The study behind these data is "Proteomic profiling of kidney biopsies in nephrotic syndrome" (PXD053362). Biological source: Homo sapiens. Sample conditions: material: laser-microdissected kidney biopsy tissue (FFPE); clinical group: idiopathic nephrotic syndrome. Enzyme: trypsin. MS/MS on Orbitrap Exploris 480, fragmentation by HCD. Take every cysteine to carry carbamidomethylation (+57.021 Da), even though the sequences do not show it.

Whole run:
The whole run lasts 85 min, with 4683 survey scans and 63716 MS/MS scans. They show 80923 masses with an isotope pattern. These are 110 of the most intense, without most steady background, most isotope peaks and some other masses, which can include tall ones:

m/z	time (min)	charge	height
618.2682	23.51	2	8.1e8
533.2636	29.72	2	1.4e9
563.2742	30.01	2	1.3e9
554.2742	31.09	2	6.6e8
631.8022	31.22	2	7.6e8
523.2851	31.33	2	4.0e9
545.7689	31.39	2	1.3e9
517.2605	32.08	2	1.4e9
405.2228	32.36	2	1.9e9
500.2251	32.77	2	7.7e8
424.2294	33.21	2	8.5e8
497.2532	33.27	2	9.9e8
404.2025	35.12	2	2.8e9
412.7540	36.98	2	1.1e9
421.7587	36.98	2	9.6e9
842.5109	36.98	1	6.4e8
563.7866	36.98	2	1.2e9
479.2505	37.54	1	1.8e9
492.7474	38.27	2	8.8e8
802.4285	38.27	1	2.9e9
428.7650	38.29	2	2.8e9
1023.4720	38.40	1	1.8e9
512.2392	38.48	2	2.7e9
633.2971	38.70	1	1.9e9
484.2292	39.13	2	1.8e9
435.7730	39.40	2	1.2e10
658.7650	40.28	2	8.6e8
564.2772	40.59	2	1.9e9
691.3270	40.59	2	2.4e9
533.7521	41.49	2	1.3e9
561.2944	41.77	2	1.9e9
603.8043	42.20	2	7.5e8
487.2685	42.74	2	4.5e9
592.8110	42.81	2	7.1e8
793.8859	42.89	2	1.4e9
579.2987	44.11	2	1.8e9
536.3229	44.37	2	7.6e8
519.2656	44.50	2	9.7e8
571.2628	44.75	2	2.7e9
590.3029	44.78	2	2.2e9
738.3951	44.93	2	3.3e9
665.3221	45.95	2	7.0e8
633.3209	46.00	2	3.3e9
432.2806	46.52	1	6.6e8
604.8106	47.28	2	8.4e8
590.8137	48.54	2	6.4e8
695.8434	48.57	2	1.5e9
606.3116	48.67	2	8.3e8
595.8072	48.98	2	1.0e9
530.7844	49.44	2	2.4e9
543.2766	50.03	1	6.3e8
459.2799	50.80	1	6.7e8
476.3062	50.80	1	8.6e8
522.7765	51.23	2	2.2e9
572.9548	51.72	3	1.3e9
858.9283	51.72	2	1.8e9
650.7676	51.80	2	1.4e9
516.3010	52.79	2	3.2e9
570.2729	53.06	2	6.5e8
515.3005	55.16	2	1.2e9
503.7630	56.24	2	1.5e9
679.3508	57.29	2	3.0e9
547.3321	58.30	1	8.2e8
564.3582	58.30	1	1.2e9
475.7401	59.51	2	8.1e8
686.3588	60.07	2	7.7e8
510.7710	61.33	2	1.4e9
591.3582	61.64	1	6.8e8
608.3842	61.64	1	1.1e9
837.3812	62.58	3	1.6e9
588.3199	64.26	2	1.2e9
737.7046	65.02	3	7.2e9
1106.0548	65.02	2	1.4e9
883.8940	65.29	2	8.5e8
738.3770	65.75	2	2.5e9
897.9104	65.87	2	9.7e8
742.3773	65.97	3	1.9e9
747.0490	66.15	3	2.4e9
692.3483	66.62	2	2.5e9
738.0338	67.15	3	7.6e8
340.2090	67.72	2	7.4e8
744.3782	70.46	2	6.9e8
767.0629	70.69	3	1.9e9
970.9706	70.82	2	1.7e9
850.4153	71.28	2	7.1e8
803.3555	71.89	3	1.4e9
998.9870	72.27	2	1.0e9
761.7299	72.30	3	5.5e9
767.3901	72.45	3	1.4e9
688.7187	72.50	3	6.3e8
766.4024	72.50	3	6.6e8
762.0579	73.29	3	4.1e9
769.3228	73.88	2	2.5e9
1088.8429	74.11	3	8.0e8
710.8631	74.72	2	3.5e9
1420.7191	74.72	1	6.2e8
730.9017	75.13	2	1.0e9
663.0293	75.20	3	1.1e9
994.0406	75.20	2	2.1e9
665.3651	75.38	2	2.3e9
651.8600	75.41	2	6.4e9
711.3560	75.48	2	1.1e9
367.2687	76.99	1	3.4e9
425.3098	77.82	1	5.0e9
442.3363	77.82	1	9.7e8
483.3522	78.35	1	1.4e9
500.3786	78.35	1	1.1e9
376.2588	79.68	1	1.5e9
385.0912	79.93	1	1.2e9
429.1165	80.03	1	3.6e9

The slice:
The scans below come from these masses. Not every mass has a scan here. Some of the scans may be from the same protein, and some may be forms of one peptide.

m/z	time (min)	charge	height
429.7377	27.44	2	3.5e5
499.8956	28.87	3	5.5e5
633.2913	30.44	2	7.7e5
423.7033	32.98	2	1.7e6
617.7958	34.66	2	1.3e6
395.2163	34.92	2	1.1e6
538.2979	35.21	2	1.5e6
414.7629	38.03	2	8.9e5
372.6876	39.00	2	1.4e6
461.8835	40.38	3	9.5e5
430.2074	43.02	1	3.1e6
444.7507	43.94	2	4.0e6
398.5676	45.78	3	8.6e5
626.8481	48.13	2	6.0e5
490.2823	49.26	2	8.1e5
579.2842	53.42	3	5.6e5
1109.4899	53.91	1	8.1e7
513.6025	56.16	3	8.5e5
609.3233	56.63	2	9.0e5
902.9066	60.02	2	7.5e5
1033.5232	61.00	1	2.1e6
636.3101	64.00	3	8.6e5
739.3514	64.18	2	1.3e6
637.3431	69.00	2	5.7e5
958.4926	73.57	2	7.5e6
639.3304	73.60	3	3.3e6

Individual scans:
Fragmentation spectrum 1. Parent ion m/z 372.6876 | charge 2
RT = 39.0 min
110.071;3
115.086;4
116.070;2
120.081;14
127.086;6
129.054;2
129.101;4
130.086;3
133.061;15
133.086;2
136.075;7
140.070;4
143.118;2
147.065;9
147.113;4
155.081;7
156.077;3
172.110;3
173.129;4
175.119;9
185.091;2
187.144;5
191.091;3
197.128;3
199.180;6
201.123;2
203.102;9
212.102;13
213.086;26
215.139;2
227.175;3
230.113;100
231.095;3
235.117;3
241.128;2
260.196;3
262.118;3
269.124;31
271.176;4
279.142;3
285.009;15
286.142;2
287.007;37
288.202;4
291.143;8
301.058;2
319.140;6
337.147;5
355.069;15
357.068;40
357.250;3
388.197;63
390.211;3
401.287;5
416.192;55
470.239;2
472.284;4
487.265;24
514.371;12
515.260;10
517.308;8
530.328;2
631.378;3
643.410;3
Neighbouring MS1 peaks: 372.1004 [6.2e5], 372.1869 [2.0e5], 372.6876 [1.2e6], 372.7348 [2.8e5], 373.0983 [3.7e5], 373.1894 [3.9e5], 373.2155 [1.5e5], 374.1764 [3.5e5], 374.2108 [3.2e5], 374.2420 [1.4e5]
Top candidate: TAGWNVP (confidence 0.80)
Protein: Lactotransferrin (LTF, P02788), if the peptide is right
Fragment ions: 116.070 [y1], 215.139 [y2], 515.260 [y4], 230.113 [b3], 416.192 [b4], 197.128 [y2-H2O], 155.081 [b2-H2O], 212.102 [b3-H2O], 388.197 [a4]

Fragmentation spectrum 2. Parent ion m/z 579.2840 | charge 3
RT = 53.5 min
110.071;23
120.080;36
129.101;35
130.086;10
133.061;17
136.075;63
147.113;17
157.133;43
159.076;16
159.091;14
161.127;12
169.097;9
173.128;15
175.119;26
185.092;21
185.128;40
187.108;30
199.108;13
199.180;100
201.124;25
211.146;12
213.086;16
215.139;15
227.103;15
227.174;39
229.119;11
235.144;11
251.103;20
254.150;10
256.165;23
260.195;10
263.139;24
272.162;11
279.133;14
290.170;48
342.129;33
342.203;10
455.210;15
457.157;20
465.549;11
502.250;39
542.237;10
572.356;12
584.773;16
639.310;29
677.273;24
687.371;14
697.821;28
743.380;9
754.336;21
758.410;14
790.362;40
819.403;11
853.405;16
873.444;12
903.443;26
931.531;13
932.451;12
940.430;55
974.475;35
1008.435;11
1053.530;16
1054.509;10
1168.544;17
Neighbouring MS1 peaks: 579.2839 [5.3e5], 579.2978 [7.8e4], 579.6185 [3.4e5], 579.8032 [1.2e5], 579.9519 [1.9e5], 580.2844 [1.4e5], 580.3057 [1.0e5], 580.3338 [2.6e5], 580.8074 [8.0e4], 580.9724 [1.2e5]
Top candidate: LLDPEDISVDHPDE(+14.02)K (confidence 0.90)
Protein: Spectrin beta chain, non-erythrocytic 1 (SPTBN1, Q01082)
Fragment ions: 147.113 [y1], 290.170 [y2], 502.250 [y4], 639.310 [y5], 754.336 [y6], 853.405 [y7], 940.430 [y8], 1053.530 [y9], 1168.544 [y10], 584.773 [y10++], 697.821 [y12++], 465.549 [y12+++], 227.174 [b2], 342.203 [b3], 129.101 [y1-H2O], 130.086 [y1-NH3], 272.162 [y2-H2O], 199.180 [a2], 342.129 [internal-DPE], 455.210 [internal-LDPE], 457.157 [internal-DPED], 110.071 [imm H]

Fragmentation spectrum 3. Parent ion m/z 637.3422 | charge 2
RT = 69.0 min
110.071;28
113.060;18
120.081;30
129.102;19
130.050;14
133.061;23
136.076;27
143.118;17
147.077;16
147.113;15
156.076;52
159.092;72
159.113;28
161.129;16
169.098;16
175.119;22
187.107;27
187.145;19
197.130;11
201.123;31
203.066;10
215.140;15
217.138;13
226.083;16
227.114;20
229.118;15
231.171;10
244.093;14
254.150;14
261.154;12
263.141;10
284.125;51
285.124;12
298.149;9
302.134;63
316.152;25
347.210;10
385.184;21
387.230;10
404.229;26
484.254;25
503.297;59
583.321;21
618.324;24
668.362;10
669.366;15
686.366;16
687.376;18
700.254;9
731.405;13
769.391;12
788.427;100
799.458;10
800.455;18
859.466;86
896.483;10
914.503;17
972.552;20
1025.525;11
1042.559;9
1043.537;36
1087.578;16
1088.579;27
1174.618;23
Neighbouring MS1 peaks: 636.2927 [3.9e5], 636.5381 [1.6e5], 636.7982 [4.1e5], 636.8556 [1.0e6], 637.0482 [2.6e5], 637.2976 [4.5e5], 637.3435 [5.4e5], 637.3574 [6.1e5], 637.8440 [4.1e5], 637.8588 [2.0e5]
Top candidate: no confident match

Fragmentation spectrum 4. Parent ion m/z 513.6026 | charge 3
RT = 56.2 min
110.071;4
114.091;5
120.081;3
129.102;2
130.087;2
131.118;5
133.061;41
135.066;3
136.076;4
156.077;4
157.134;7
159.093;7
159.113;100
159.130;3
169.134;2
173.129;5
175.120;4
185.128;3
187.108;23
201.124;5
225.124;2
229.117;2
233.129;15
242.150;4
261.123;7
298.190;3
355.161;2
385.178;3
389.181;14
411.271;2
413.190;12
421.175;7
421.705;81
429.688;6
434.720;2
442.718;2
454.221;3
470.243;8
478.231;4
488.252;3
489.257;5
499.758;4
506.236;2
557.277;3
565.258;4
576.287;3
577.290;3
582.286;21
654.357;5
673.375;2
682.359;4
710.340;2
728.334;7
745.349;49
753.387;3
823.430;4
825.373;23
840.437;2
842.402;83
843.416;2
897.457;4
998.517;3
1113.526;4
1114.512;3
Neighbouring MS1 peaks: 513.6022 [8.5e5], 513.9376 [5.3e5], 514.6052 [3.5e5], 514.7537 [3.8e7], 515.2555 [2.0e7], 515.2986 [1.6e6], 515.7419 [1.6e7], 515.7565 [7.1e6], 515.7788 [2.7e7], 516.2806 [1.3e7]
Top candidate: not identified

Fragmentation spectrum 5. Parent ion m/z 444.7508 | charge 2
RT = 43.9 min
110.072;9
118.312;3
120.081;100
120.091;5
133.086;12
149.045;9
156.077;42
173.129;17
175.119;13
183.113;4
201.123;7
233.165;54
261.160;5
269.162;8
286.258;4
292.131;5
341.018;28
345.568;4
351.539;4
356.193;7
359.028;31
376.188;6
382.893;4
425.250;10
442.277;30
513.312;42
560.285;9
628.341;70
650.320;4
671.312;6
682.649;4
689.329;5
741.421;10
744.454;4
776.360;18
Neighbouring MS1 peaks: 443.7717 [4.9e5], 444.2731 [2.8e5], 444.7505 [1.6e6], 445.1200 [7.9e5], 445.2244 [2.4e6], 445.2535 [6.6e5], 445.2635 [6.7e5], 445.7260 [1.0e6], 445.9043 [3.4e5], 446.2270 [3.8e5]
Top candidate: FLDAPAVR (confidence 0.99)
Protein: Pyruvate dehydrogenase E1 component subunit beta, mitochondrial (PDHB, P11177)
Fragment ions: 175.119 [y1], 442.277 [y4], 513.312 [y5], 628.341 [y6], 741.421 [y7], 261.160 [b2], 376.188 [b3], 425.250 [y4-NH3], 233.165 [a2], 120.081 [imm F]

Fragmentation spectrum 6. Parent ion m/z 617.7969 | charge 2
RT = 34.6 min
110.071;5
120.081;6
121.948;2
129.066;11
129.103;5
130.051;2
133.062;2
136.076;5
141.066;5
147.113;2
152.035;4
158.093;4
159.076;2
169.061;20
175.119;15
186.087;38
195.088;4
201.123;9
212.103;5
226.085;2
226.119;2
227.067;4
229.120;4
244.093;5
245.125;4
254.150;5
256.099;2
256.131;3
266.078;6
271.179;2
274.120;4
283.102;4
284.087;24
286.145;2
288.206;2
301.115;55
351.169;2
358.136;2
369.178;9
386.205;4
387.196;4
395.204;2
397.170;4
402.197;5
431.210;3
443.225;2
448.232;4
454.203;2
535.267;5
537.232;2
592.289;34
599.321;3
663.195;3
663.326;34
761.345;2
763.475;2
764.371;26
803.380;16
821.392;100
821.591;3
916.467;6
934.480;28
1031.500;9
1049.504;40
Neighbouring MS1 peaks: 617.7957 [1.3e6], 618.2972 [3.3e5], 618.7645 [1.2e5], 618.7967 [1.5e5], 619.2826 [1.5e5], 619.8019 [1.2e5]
Top candidate: GQDLGTAGSCLR (confidence 0.99)
Protein: Collagen alpha-1(IV) chain (COL4A1, P02462) (or a close relative)
Fragment ions: 175.119 [y1], 288.206 [y2], 448.232 [y3], 535.267 [y4], 592.289 [y5], 663.326 [y6], 764.371 [y7], 821.392 [y8], 934.480 [y9], 1049.504 [y10], 186.087 [b2], 301.115 [b3], 271.179 [y2-NH3], 431.210 [y3-NH3], 803.380 [y8-H2O], 402.197 [y8-H2O++], 916.467 [y9-H2O], 1031.500 [y10-H2O], 169.061 [b2-NH3], 283.102 [b3-H2O], 284.087 [b3-NH3], 397.170 [b4-NH3], 158.093 [a2], 129.066 [internal-AG], 141.066 [internal-GT-H2O], 159.076 [internal-GT], 201.123 [internal-DL-CO], 229.120 [internal-DL], 244.093 [internal-QD], 274.120 [internal-CL]

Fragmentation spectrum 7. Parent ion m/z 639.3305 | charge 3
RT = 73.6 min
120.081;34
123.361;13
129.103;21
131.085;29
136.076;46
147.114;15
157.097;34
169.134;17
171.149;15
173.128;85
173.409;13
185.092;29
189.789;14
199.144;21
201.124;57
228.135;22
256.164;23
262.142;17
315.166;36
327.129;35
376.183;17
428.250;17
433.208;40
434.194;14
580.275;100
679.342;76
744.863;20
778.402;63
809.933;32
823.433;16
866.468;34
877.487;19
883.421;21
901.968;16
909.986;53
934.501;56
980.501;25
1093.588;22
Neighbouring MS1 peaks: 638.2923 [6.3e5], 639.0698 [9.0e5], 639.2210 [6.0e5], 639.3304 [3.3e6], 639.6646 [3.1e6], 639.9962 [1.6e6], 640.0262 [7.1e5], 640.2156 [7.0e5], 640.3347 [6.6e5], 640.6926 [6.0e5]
Top candidate: SLNLEPDNVGVVVFGNDK (confidence 0.99)
Protein: ATP synthase F(1) complex subunit alpha, mitochondrial (ATP5F1A, P25705)
Fragment ions: 147.114 [y1], 262.142 [y2], 376.183 [y3], 433.208 [y4], 580.275 [y5], 679.342 [y6], 778.402 [y7], 877.487 [y8], 934.501 [y9], 744.863 [y14++], 201.124 [b2], 315.166 [b3], 428.250 [b4], 883.421 [b8], 129.103 [y1-H2O], 173.128 [a2], 157.097 [internal-VG], 171.149 [internal-VV-CO], 199.144 [internal-VV], 228.135 [internal-LN], 256.164 [internal-VGV], 327.129 [internal-PDN], 120.081 [imm F]

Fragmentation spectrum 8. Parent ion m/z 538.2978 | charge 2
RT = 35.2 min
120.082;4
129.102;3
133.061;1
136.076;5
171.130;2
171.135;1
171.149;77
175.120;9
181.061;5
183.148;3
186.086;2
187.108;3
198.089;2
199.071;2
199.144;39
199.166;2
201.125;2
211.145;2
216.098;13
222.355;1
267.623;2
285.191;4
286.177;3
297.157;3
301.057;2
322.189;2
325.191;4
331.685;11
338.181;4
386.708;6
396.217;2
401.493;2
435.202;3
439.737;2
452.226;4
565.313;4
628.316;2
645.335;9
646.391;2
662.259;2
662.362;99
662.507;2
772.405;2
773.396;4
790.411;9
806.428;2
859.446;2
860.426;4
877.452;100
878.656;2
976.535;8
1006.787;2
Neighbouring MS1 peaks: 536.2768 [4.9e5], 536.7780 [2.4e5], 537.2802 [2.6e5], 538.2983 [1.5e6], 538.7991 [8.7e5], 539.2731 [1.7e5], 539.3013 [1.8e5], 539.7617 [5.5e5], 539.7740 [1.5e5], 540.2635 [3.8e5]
Top candidate: VVSQPLNYR (confidence 0.99)
Protein: 4-trimethylaminobutyraldehyde dehydrogenase (ALDH9A1, P49189)
Fragment ions: 175.120 [y1], 338.181 [y2], 452.226 [y3], 565.313 [y4], 662.362 [y5], 331.685 [y5++], 790.411 [y6], 877.452 [y7], 976.535 [y8], 199.144 [b2], 286.177 [b3], 435.202 [y3-NH3], 645.335 [y5-NH3], 773.396 [y6-NH3], 859.446 [y7-H2O], 860.426 [y7-NH3], 171.149 [a2], 183.148 [internal-PL-CO], 187.108 [internal-VS], 198.089 [internal-SQ-H2O], 211.145 [internal-PL], 216.098 [internal-SQ], 136.076 [imm Y]

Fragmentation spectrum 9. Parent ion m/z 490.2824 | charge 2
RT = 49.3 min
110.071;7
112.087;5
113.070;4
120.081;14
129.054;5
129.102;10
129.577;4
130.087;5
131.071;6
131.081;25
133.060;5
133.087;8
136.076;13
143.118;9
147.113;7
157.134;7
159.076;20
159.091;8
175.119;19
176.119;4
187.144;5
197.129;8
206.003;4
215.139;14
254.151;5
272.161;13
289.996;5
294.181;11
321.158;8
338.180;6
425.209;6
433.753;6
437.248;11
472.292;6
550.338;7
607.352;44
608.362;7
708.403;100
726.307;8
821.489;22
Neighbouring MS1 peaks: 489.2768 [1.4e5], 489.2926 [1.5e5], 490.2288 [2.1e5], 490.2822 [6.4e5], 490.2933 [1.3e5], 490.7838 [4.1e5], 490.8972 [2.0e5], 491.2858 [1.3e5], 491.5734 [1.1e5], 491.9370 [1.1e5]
Top candidate: SAITGLVYR (confidence 0.99)
Protein: ATP-binding cassette sub-family C member 6 (ABCC6, O95255)
Fragment ions: 175.119 [y1], 338.180 [y2], 437.248 [y3], 550.338 [y4], 607.352 [y5], 708.403 [y6], 821.489 [y7], 159.076 [b2], 272.161 [b3], 321.158 [y2-NH3], 254.151 [b3-H2O], 131.081 [a2], 187.144 [internal-IT-CO], 197.129 [internal-IT-H2O], 215.139 [internal-IT], 112.087 [imm R-NH3], 136.076 [imm Y]

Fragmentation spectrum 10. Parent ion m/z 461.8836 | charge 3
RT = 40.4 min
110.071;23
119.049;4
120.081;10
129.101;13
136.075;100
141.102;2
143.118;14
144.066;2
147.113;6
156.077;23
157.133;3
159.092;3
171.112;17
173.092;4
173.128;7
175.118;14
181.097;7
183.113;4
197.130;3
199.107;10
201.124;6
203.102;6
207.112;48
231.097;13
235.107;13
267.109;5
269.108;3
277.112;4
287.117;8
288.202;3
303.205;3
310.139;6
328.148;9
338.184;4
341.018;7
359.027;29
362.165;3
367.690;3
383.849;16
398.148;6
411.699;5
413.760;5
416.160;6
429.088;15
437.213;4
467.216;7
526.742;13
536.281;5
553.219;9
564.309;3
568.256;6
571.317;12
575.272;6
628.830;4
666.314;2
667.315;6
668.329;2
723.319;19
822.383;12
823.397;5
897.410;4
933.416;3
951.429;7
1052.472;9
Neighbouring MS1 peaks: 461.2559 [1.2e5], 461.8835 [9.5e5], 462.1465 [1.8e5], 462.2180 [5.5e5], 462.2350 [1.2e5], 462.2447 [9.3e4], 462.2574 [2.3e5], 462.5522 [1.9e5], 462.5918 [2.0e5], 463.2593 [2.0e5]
Top candidate: YAPTEVGLHEMH (confidence 0.99)
Protein: Filamin-B (FLNB, O75369)
Fragment ions: 156.077 [y1], 287.117 [y2], 416.160 [y3], 553.219 [y4], 277.112 [y4++], 666.314 [y5], 723.319 [y6], 362.165 [y6++], 822.383 [y7], 411.699 [y7++], 951.429 [y8], 1052.472 [y9], 526.742 [y9++], 575.272 [y10++], 383.849 [y10+++], 235.107 [b2], 269.108 [y2-H2O], 398.148 [y3-H2O], 933.416 [y8-H2O], 467.216 [y8-H2O++], 207.112 [a2], 143.118 [internal-GL-CO], 171.112 [internal-GL], 181.097 [internal-PT-H2O], 199.107 [internal-PT], 203.102 [internal-TE-CO], 231.097 [internal-TE], 267.109 [internal-HE], 310.139 [internal-PTE-H2O], 328.148 [internal-PTE], 437.213 [internal-GLHE], 110.071 [imm H], 136.075 [imm Y]

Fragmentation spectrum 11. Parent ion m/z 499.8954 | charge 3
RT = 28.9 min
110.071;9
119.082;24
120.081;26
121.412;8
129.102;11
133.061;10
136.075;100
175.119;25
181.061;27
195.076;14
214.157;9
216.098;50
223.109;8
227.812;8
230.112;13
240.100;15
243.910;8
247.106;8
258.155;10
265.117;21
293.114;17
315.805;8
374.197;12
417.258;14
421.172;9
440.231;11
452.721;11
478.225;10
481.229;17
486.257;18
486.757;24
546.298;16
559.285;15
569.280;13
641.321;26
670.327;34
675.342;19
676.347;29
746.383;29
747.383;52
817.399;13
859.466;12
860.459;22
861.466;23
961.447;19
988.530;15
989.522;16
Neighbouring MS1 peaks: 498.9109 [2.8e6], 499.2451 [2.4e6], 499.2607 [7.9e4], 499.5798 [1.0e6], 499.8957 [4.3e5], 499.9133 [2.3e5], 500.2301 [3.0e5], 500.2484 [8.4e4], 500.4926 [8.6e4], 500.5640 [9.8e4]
Top candidate: TQGSYGSFTEQHR (confidence 0.99)
Protein: Keratinocyte proline-rich protein (KPRP, Q5T749) (or a close relative), a common contaminant
Fragment ions: 175.119 [y1], 440.231 [y3], 569.280 [y4], 670.327 [y5], 817.399 [y6], 452.721 [y7++], 961.447 [y8], 481.229 [y8++], 230.112 [b2], 110.071 [imm H], 120.081 [imm F], 136.075 [imm Y]

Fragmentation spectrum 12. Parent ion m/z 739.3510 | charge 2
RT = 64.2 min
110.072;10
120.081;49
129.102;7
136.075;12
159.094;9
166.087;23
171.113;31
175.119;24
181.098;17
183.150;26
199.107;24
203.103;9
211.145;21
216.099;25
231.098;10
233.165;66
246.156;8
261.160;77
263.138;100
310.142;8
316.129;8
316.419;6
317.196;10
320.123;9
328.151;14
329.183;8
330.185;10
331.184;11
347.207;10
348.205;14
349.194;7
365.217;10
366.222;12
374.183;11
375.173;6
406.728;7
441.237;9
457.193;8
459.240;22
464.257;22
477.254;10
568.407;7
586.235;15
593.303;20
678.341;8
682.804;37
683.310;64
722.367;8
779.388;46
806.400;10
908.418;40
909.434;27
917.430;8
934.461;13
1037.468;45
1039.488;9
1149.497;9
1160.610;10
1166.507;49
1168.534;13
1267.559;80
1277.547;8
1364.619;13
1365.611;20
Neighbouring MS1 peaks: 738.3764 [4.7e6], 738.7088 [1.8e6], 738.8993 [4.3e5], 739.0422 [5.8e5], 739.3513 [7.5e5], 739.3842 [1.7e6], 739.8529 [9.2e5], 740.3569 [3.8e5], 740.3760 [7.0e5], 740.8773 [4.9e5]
Top candidate: LPTEEEWEFAAR (confidence 0.99)
Protein: Inactive C-alpha-formylglycine-generating enzyme 2 (SUMF2, Q8NBJ7)
Fragment ions: 175.119 [y1], 246.156 [y2], 317.196 [y3], 464.257 [y4], 593.303 [y5], 779.388 [y6], 908.418 [y7], 1037.468 [y8], 1166.507 [y9], 1267.559 [y10], 1364.619 [y11], 682.804 [y11++], 211.145 [b2], 441.237 [b4], 1149.497 [y9-NH3], 183.150 [a2], 310.142 [internal-PTE-H2O], 328.151 [internal-PTE], 457.193 [internal-PTEE], 586.235 [internal-PTEEE], 120.081 [imm F], 159.094 [imm W]

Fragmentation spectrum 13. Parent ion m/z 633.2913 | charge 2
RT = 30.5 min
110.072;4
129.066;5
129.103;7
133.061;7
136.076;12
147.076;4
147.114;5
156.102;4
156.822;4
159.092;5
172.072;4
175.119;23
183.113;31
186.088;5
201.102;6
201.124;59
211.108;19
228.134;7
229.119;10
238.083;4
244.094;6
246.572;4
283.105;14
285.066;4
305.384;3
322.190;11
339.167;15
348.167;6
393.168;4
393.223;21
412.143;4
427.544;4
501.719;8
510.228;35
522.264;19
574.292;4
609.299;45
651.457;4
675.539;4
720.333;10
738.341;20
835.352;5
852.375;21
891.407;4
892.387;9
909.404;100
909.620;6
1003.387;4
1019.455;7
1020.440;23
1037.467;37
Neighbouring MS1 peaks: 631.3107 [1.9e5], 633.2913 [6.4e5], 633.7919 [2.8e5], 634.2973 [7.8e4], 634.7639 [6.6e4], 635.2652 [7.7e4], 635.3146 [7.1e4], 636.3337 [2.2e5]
Top candidate: EVQGNESEAFR (confidence 0.99)
Protein: Villin-1 (VIL1, P09327)
Fragment ions: 175.119 [y1], 322.190 [y2], 393.223 [y3], 522.264 [y4], 609.299 [y5], 738.341 [y6], 852.375 [y7], 909.404 [y8], 1037.467 [y9], 229.119 [b2], 720.333 [y6-H2O], 835.352 [y7-NH3], 891.407 [y8-H2O], 892.387 [y8-NH3], 1019.455 [y9-H2O], 1020.440 [y9-NH3], 211.108 [b2-H2O], 339.167 [b3-H2O], 510.228 [b5-H2O], 201.124 [a2], 172.072 [internal-GN], 186.088 [internal-QG], 228.134 [internal-VQ], 244.094 [internal-NE]

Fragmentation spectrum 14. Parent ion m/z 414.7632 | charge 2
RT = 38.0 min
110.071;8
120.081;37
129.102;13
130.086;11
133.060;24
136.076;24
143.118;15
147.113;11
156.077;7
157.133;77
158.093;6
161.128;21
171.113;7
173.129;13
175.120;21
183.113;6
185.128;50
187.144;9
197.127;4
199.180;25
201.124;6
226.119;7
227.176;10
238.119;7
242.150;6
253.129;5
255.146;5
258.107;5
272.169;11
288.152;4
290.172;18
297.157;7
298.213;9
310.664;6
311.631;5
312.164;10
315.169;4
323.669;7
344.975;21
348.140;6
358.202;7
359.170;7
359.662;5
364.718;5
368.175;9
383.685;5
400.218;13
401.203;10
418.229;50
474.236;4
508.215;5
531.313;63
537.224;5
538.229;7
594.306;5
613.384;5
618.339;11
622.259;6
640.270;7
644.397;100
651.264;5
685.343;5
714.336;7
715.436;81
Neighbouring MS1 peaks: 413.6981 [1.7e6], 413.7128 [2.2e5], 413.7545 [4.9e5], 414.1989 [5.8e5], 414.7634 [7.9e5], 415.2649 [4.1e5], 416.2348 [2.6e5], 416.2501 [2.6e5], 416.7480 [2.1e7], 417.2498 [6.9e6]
Top candidate: LALIQE(+14.02)K (confidence 0.85)
Protein: Glutathione S-transferase A2 (GSTA2, P09210)
Fragment ions: 147.113 [y1], 290.172 [y2], 418.229 [y3], 531.313 [y4], 644.397 [y5], 715.436 [y6], 185.128 [b2], 298.213 [b3], 129.102 [y1-H2O], 130.086 [y1-NH3], 400.218 [y3-H2O], 401.203 [y3-NH3], 157.133 [a2], 199.180 [internal-LI-CO], 227.176 [internal-LI], 242.150 [internal-IQ]

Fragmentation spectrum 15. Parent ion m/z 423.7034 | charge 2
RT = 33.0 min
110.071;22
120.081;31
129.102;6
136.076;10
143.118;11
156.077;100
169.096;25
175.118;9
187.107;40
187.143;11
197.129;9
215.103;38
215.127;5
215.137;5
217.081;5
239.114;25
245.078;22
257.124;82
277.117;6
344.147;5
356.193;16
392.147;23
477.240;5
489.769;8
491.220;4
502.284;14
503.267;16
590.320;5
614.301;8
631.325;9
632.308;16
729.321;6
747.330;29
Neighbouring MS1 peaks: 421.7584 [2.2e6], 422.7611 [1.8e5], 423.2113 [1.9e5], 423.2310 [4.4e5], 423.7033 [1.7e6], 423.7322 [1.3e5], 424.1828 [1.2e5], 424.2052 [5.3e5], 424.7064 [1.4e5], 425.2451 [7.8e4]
Top candidate: VDEFVTH (confidence 0.99)
Protein: Alcohol dehydrogenase class-3 (ADH5, P11766)
Fragment ions: 156.077 [y1], 257.124 [y2], 356.193 [y3], 503.267 [y4], 632.308 [y5], 747.330 [y6], 215.103 [b2], 344.147 [b3], 491.220 [b4], 239.114 [y2-H2O], 614.301 [y5-H2O], 729.321 [y6-H2O], 187.107 [a2], 217.081 [internal-DE-CO], 245.078 [internal-DE], 277.117 [internal-EF], 392.147 [internal-DEF], 110.071 [imm H], 120.081 [imm F]

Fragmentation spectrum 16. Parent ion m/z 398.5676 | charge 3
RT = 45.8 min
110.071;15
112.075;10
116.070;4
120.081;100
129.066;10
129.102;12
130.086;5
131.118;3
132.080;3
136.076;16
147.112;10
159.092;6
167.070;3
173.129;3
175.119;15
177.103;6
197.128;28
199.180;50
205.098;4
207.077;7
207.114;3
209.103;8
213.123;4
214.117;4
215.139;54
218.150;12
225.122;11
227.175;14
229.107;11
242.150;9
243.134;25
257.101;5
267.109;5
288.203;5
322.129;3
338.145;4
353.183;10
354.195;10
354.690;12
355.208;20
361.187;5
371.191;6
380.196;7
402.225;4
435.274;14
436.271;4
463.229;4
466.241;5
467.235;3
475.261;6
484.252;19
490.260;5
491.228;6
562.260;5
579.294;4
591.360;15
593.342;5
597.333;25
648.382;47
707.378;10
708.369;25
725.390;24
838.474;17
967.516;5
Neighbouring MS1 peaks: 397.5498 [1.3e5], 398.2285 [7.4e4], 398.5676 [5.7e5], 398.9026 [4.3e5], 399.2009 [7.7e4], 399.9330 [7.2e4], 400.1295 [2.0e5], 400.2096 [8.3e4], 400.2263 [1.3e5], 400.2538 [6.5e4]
Top candidate: LLEIQLEHAK (confidence 0.99)
Protein: Electrogenic aspartate/glutamate antiporter SLC25A13, mitochondrial (SLC25A13, Q9UJS0)
Fragment ions: 147.112 [y1], 218.150 [y2], 355.208 [y3], 484.252 [y4], 597.333 [y5], 725.390 [y6], 838.474 [y7], 967.516 [y8], 227.175 [b2], 129.102 [y1-H2O], 130.086 [y1-NH3], 466.241 [y4-H2O], 707.378 [y6-H2O], 708.369 [y6-NH3], 354.195 [y6-H2O++], 354.690 [y6-NH3++], 475.261 [y8-H2O++], 199.180 [a2], 338.145 [internal-EHA], 353.183 [internal-EIQ-H2O], 371.191 [internal-EIQ], 110.071 [imm H]

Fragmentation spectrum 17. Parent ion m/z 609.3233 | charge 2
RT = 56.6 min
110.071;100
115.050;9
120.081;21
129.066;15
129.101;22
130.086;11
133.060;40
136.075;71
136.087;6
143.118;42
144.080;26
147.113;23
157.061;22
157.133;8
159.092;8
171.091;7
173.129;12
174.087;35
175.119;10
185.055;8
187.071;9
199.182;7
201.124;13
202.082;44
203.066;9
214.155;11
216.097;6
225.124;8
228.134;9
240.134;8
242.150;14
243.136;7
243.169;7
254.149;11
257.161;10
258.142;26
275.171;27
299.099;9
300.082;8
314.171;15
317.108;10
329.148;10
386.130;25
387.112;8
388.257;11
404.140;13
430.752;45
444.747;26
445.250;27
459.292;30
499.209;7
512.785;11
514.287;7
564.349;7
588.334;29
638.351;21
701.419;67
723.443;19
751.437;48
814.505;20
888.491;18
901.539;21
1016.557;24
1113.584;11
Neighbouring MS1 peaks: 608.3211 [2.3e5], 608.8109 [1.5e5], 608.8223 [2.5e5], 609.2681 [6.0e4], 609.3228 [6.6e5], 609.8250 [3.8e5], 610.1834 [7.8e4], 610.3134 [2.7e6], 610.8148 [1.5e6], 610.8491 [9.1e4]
Top candidate: NSDSILEAIQK (confidence 0.99)
Protein: NADH dehydrogenase [ubiquinone] flavoprotein 2, mitochondrial (NDUFV2, P19404)
Fragment ions: 147.113 [y1], 275.171 [y2], 388.257 [y3], 459.292 [y4], 588.334 [y5], 701.419 [y6], 814.505 [y7], 901.539 [y8], 1016.557 [y9], 202.082 [b2], 317.108 [b3], 404.140 [b4], 129.101 [y1-H2O], 130.086 [y1-NH3], 257.161 [y2-H2O], 258.142 [y2-NH3], 185.055 [b2-NH3], 299.099 [b3-H2O], 300.082 [b3-NH3], 386.130 [b4-H2O], 387.112 [b4-NH3], 499.209 [b5-H2O], 174.087 [a2], 314.171 [internal-LEA]

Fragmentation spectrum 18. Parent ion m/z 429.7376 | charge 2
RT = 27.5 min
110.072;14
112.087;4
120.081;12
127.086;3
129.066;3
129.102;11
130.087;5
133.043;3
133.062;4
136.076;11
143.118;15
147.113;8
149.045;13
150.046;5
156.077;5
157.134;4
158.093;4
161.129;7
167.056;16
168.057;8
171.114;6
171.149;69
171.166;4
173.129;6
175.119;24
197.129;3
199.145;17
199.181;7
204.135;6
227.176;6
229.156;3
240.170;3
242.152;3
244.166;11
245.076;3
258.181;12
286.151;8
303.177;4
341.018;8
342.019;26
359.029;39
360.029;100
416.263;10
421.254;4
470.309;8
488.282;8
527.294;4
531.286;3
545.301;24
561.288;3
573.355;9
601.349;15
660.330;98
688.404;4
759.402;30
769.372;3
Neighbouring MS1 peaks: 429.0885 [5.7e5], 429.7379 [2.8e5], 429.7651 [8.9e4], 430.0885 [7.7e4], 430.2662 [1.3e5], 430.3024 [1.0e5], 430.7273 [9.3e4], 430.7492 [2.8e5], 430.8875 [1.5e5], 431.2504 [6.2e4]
Top candidate: VVDEIQR (confidence 0.99)
Protein: Peroxisomal bifunctional enzyme (EHHADH, Q08426)
Fragment ions: 175.119 [y1], 303.177 [y2], 416.263 [y3], 545.301 [y4], 660.330 [y5], 759.402 [y6], 199.145 [b2], 158.093 [y1-NH3], 286.151 [y2-NH3], 527.294 [y4-H2O], 171.149 [a2], 112.087 [imm R-NH3]

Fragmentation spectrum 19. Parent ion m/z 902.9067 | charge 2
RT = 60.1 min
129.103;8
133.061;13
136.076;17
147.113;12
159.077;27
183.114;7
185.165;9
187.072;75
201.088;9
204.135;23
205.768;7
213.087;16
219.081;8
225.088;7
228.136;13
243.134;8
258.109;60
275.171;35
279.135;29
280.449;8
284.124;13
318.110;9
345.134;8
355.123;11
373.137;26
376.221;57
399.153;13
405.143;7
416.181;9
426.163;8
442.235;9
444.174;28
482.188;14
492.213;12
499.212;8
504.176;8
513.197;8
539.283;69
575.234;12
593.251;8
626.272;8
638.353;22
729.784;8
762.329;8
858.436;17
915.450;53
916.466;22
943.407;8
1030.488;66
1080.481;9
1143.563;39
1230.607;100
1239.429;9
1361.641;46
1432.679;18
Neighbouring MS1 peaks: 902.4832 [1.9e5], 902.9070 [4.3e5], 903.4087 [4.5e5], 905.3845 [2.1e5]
Top candidate: GEADAMSLDGGYVYTAGK (confidence 0.99)
Protein: Lactotransferrin (LTF, P02788)
Fragment ions: 147.113 [y1], 204.135 [y2], 275.171 [y3], 376.221 [y4], 539.283 [y5], 638.353 [y6], 858.436 [y8], 915.450 [y9], 1030.488 [y10], 1143.563 [y11], 1230.607 [y12], 1361.641 [y13], 1432.679 [y14], 187.072 [b2], 258.109 [b3], 373.137 [b4], 444.174 [b5], 129.103 [y1-H2O], 355.123 [b4-H2O], 426.163 [b5-H2O], 159.077 [a2], 416.181 [a5], 201.088 [internal-EA], 219.081 [internal-MS], 318.110 [internal-DAM], 405.143 [internal-DAMS], 136.076 [imm Y]

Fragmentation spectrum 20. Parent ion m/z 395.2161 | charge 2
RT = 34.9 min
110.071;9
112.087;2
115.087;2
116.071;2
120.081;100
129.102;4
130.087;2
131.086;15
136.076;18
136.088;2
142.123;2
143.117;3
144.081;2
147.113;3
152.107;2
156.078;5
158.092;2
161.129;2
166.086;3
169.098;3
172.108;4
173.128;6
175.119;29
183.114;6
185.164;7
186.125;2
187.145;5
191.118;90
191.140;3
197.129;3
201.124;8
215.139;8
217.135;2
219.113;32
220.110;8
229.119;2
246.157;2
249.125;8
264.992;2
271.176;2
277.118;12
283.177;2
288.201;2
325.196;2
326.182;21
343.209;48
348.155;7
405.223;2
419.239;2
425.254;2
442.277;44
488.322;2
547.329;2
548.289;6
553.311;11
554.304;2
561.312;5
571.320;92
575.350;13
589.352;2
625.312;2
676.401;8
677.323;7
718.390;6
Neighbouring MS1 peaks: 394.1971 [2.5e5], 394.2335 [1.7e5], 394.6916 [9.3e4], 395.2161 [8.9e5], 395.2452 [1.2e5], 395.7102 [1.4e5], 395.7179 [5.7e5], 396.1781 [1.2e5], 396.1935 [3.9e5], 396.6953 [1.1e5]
Top candidate: AFEVPAR (confidence 0.99)
Protein: Villin-1 (VIL1, P09327)
Fragment ions: 175.119 [y1], 246.157 [y2], 343.209 [y3], 442.277 [y4], 571.320 [y5], 718.390 [y6], 219.113 [b2], 348.155 [b3], 158.092 [y1-NH3], 325.196 [y3-H2O], 326.182 [y3-NH3], 425.254 [y4-NH3], 553.311 [y5-H2O], 191.118 [a2], 169.098 [internal-PA], 197.129 [internal-VP], 201.124 [internal-EV-CO], 229.119 [internal-EV], 249.125 [internal-FE-CO], 277.118 [internal-FE], 112.087 [imm R-NH3], 120.081 [imm F]

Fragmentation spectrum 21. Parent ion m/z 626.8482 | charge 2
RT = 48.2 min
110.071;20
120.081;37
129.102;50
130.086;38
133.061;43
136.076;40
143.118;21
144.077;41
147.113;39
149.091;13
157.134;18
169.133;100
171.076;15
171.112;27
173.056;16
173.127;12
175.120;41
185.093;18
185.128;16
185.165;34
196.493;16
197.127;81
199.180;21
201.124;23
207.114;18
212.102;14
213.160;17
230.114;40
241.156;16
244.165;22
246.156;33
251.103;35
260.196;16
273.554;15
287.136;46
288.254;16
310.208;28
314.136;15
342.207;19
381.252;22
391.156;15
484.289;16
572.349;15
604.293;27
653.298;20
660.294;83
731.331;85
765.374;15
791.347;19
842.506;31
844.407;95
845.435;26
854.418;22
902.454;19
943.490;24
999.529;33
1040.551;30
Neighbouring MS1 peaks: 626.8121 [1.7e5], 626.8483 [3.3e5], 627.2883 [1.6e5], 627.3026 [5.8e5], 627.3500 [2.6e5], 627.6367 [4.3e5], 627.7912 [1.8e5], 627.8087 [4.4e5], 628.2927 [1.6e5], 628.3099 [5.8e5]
Top candidate: LVPVIAPSDDAR (confidence 0.99)
Protein: Filamin-B (FLNB, O75369)
Fragment ions: 175.120 [y1], 246.156 [y2], 660.294 [y6], 731.331 [y7], 844.407 [y8], 943.490 [y9], 1040.551 [y10], 213.160 [b2], 310.208 [b3], 185.165 [a2], 381.252 [internal-PVIA]

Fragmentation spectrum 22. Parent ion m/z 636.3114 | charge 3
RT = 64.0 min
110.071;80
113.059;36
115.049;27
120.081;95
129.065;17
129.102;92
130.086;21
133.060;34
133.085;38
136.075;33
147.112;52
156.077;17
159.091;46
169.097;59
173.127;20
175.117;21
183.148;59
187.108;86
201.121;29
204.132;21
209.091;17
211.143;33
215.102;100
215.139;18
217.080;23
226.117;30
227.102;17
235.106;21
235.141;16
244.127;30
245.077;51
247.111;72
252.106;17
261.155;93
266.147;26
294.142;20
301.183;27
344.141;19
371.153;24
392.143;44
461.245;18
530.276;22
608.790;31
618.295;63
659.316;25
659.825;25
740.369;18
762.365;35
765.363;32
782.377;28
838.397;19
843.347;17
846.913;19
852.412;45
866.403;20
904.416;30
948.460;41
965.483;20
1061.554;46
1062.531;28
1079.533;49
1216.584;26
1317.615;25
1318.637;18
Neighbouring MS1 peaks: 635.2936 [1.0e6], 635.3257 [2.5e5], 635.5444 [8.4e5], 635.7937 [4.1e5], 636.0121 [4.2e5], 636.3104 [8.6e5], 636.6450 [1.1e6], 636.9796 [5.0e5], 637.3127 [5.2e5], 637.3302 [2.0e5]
Compared with scan 15, this peptide measures about 1060.52 Da heavier. The peaks in common include scan 15's b2 and b3. Shifted by that mass: that scan's y1 to 1216.584 (y10 here), y2 to 1317.615 (y11 here).
Top candidate: VDEFVTHNLSFDEINK (confidence 0.99)
Protein: Alcohol dehydrogenase class-3 (ADH5, P11766)
Fragment ions: 147.112 [y1], 261.155 [y2], 618.295 [y5], 765.363 [y6], 852.412 [y7], 965.483 [y8], 1079.533 [y9], 1216.584 [y10], 608.790 [y10++], 1317.615 [y11], 659.316 [y11++], 782.377 [y13++], 846.913 [y14++], 904.416 [y15++], 215.102 [b2], 344.141 [b3], 129.102 [y1-H2O], 130.086 [y1-NH3], 244.127 [y2-NH3], 948.460 [y8-NH3], 1062.531 [y9-NH3], 838.397 [y14-NH3++], 187.108 [a2], 173.127 [internal-VT-CO], 201.121 [internal-VT], 217.080 [internal-DE-CO], 235.106 [internal-SF], 245.077 [internal-DE], 252.106 [internal-HN], 392.143 [internal-DEF], 110.071 [imm H], 120.081 [imm F]

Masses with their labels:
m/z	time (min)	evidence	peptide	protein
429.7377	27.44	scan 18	VVDEIQR	EHHADH
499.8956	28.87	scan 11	TQGSYGSFTEQHR	KPRP (or a close relative), a contaminant
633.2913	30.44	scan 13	EVQGNESEAFR	VIL1
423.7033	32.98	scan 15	VDEFVTH	ADH5
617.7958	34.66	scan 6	GQDLGTAGSCLR	COL4A1 (or a close relative)
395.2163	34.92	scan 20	AFEVPAR	VIL1
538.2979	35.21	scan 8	VVSQPLNYR	ALDH9A1
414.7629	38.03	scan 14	LALIQE(+14.02)K	GSTA2
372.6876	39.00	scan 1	TAGWNVP (uncertain)	LTF, if the peptide is right
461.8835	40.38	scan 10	YAPTEVGLHEMH	FLNB
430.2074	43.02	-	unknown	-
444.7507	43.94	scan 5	FLDAPAVR	PDHB
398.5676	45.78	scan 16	LLEIQLEHAK	SLC25A13
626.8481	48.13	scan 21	LVPVIAPSDDAR	FLNB
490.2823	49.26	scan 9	SAITGLVYR	ABCC6
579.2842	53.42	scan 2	LLDPEDISVDHPDE(+14.02)K	SPTBN1
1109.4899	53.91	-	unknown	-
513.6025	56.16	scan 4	unknown	-
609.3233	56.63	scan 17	NSDSILEAIQK	NDUFV2
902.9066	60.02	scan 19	GEADAMSLDGGYVYTAGK	LTF
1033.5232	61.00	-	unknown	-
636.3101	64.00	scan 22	VDEFVTHNLSFDEINK	ADH5
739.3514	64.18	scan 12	LPTEEEWEFAAR	SUMF2
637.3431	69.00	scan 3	unknown	-
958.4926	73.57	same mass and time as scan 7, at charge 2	SLNLEPDNVGVVVFGNDK	ATP5F1A
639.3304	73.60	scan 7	SLNLEPDNVGVVVFGNDK	ATP5F1A

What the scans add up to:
- Scans 10 and 21: 2 peptides of Filamin-B (FLNB, O75369). These scans cover residues 1788-1799 and 2277-2288 of its 2602 residues.
- Scans 13 and 20: 2 peptides of Villin-1 (VIL1, P09327). These scans cover residues 98-108 and 530-536 of its 827 residues.
- Scans 15 and 22: 2 peptides of Alcohol dehydrogenase class-3 (ADH5, P11766). These scans cover residues 342-357 of its 374 residues.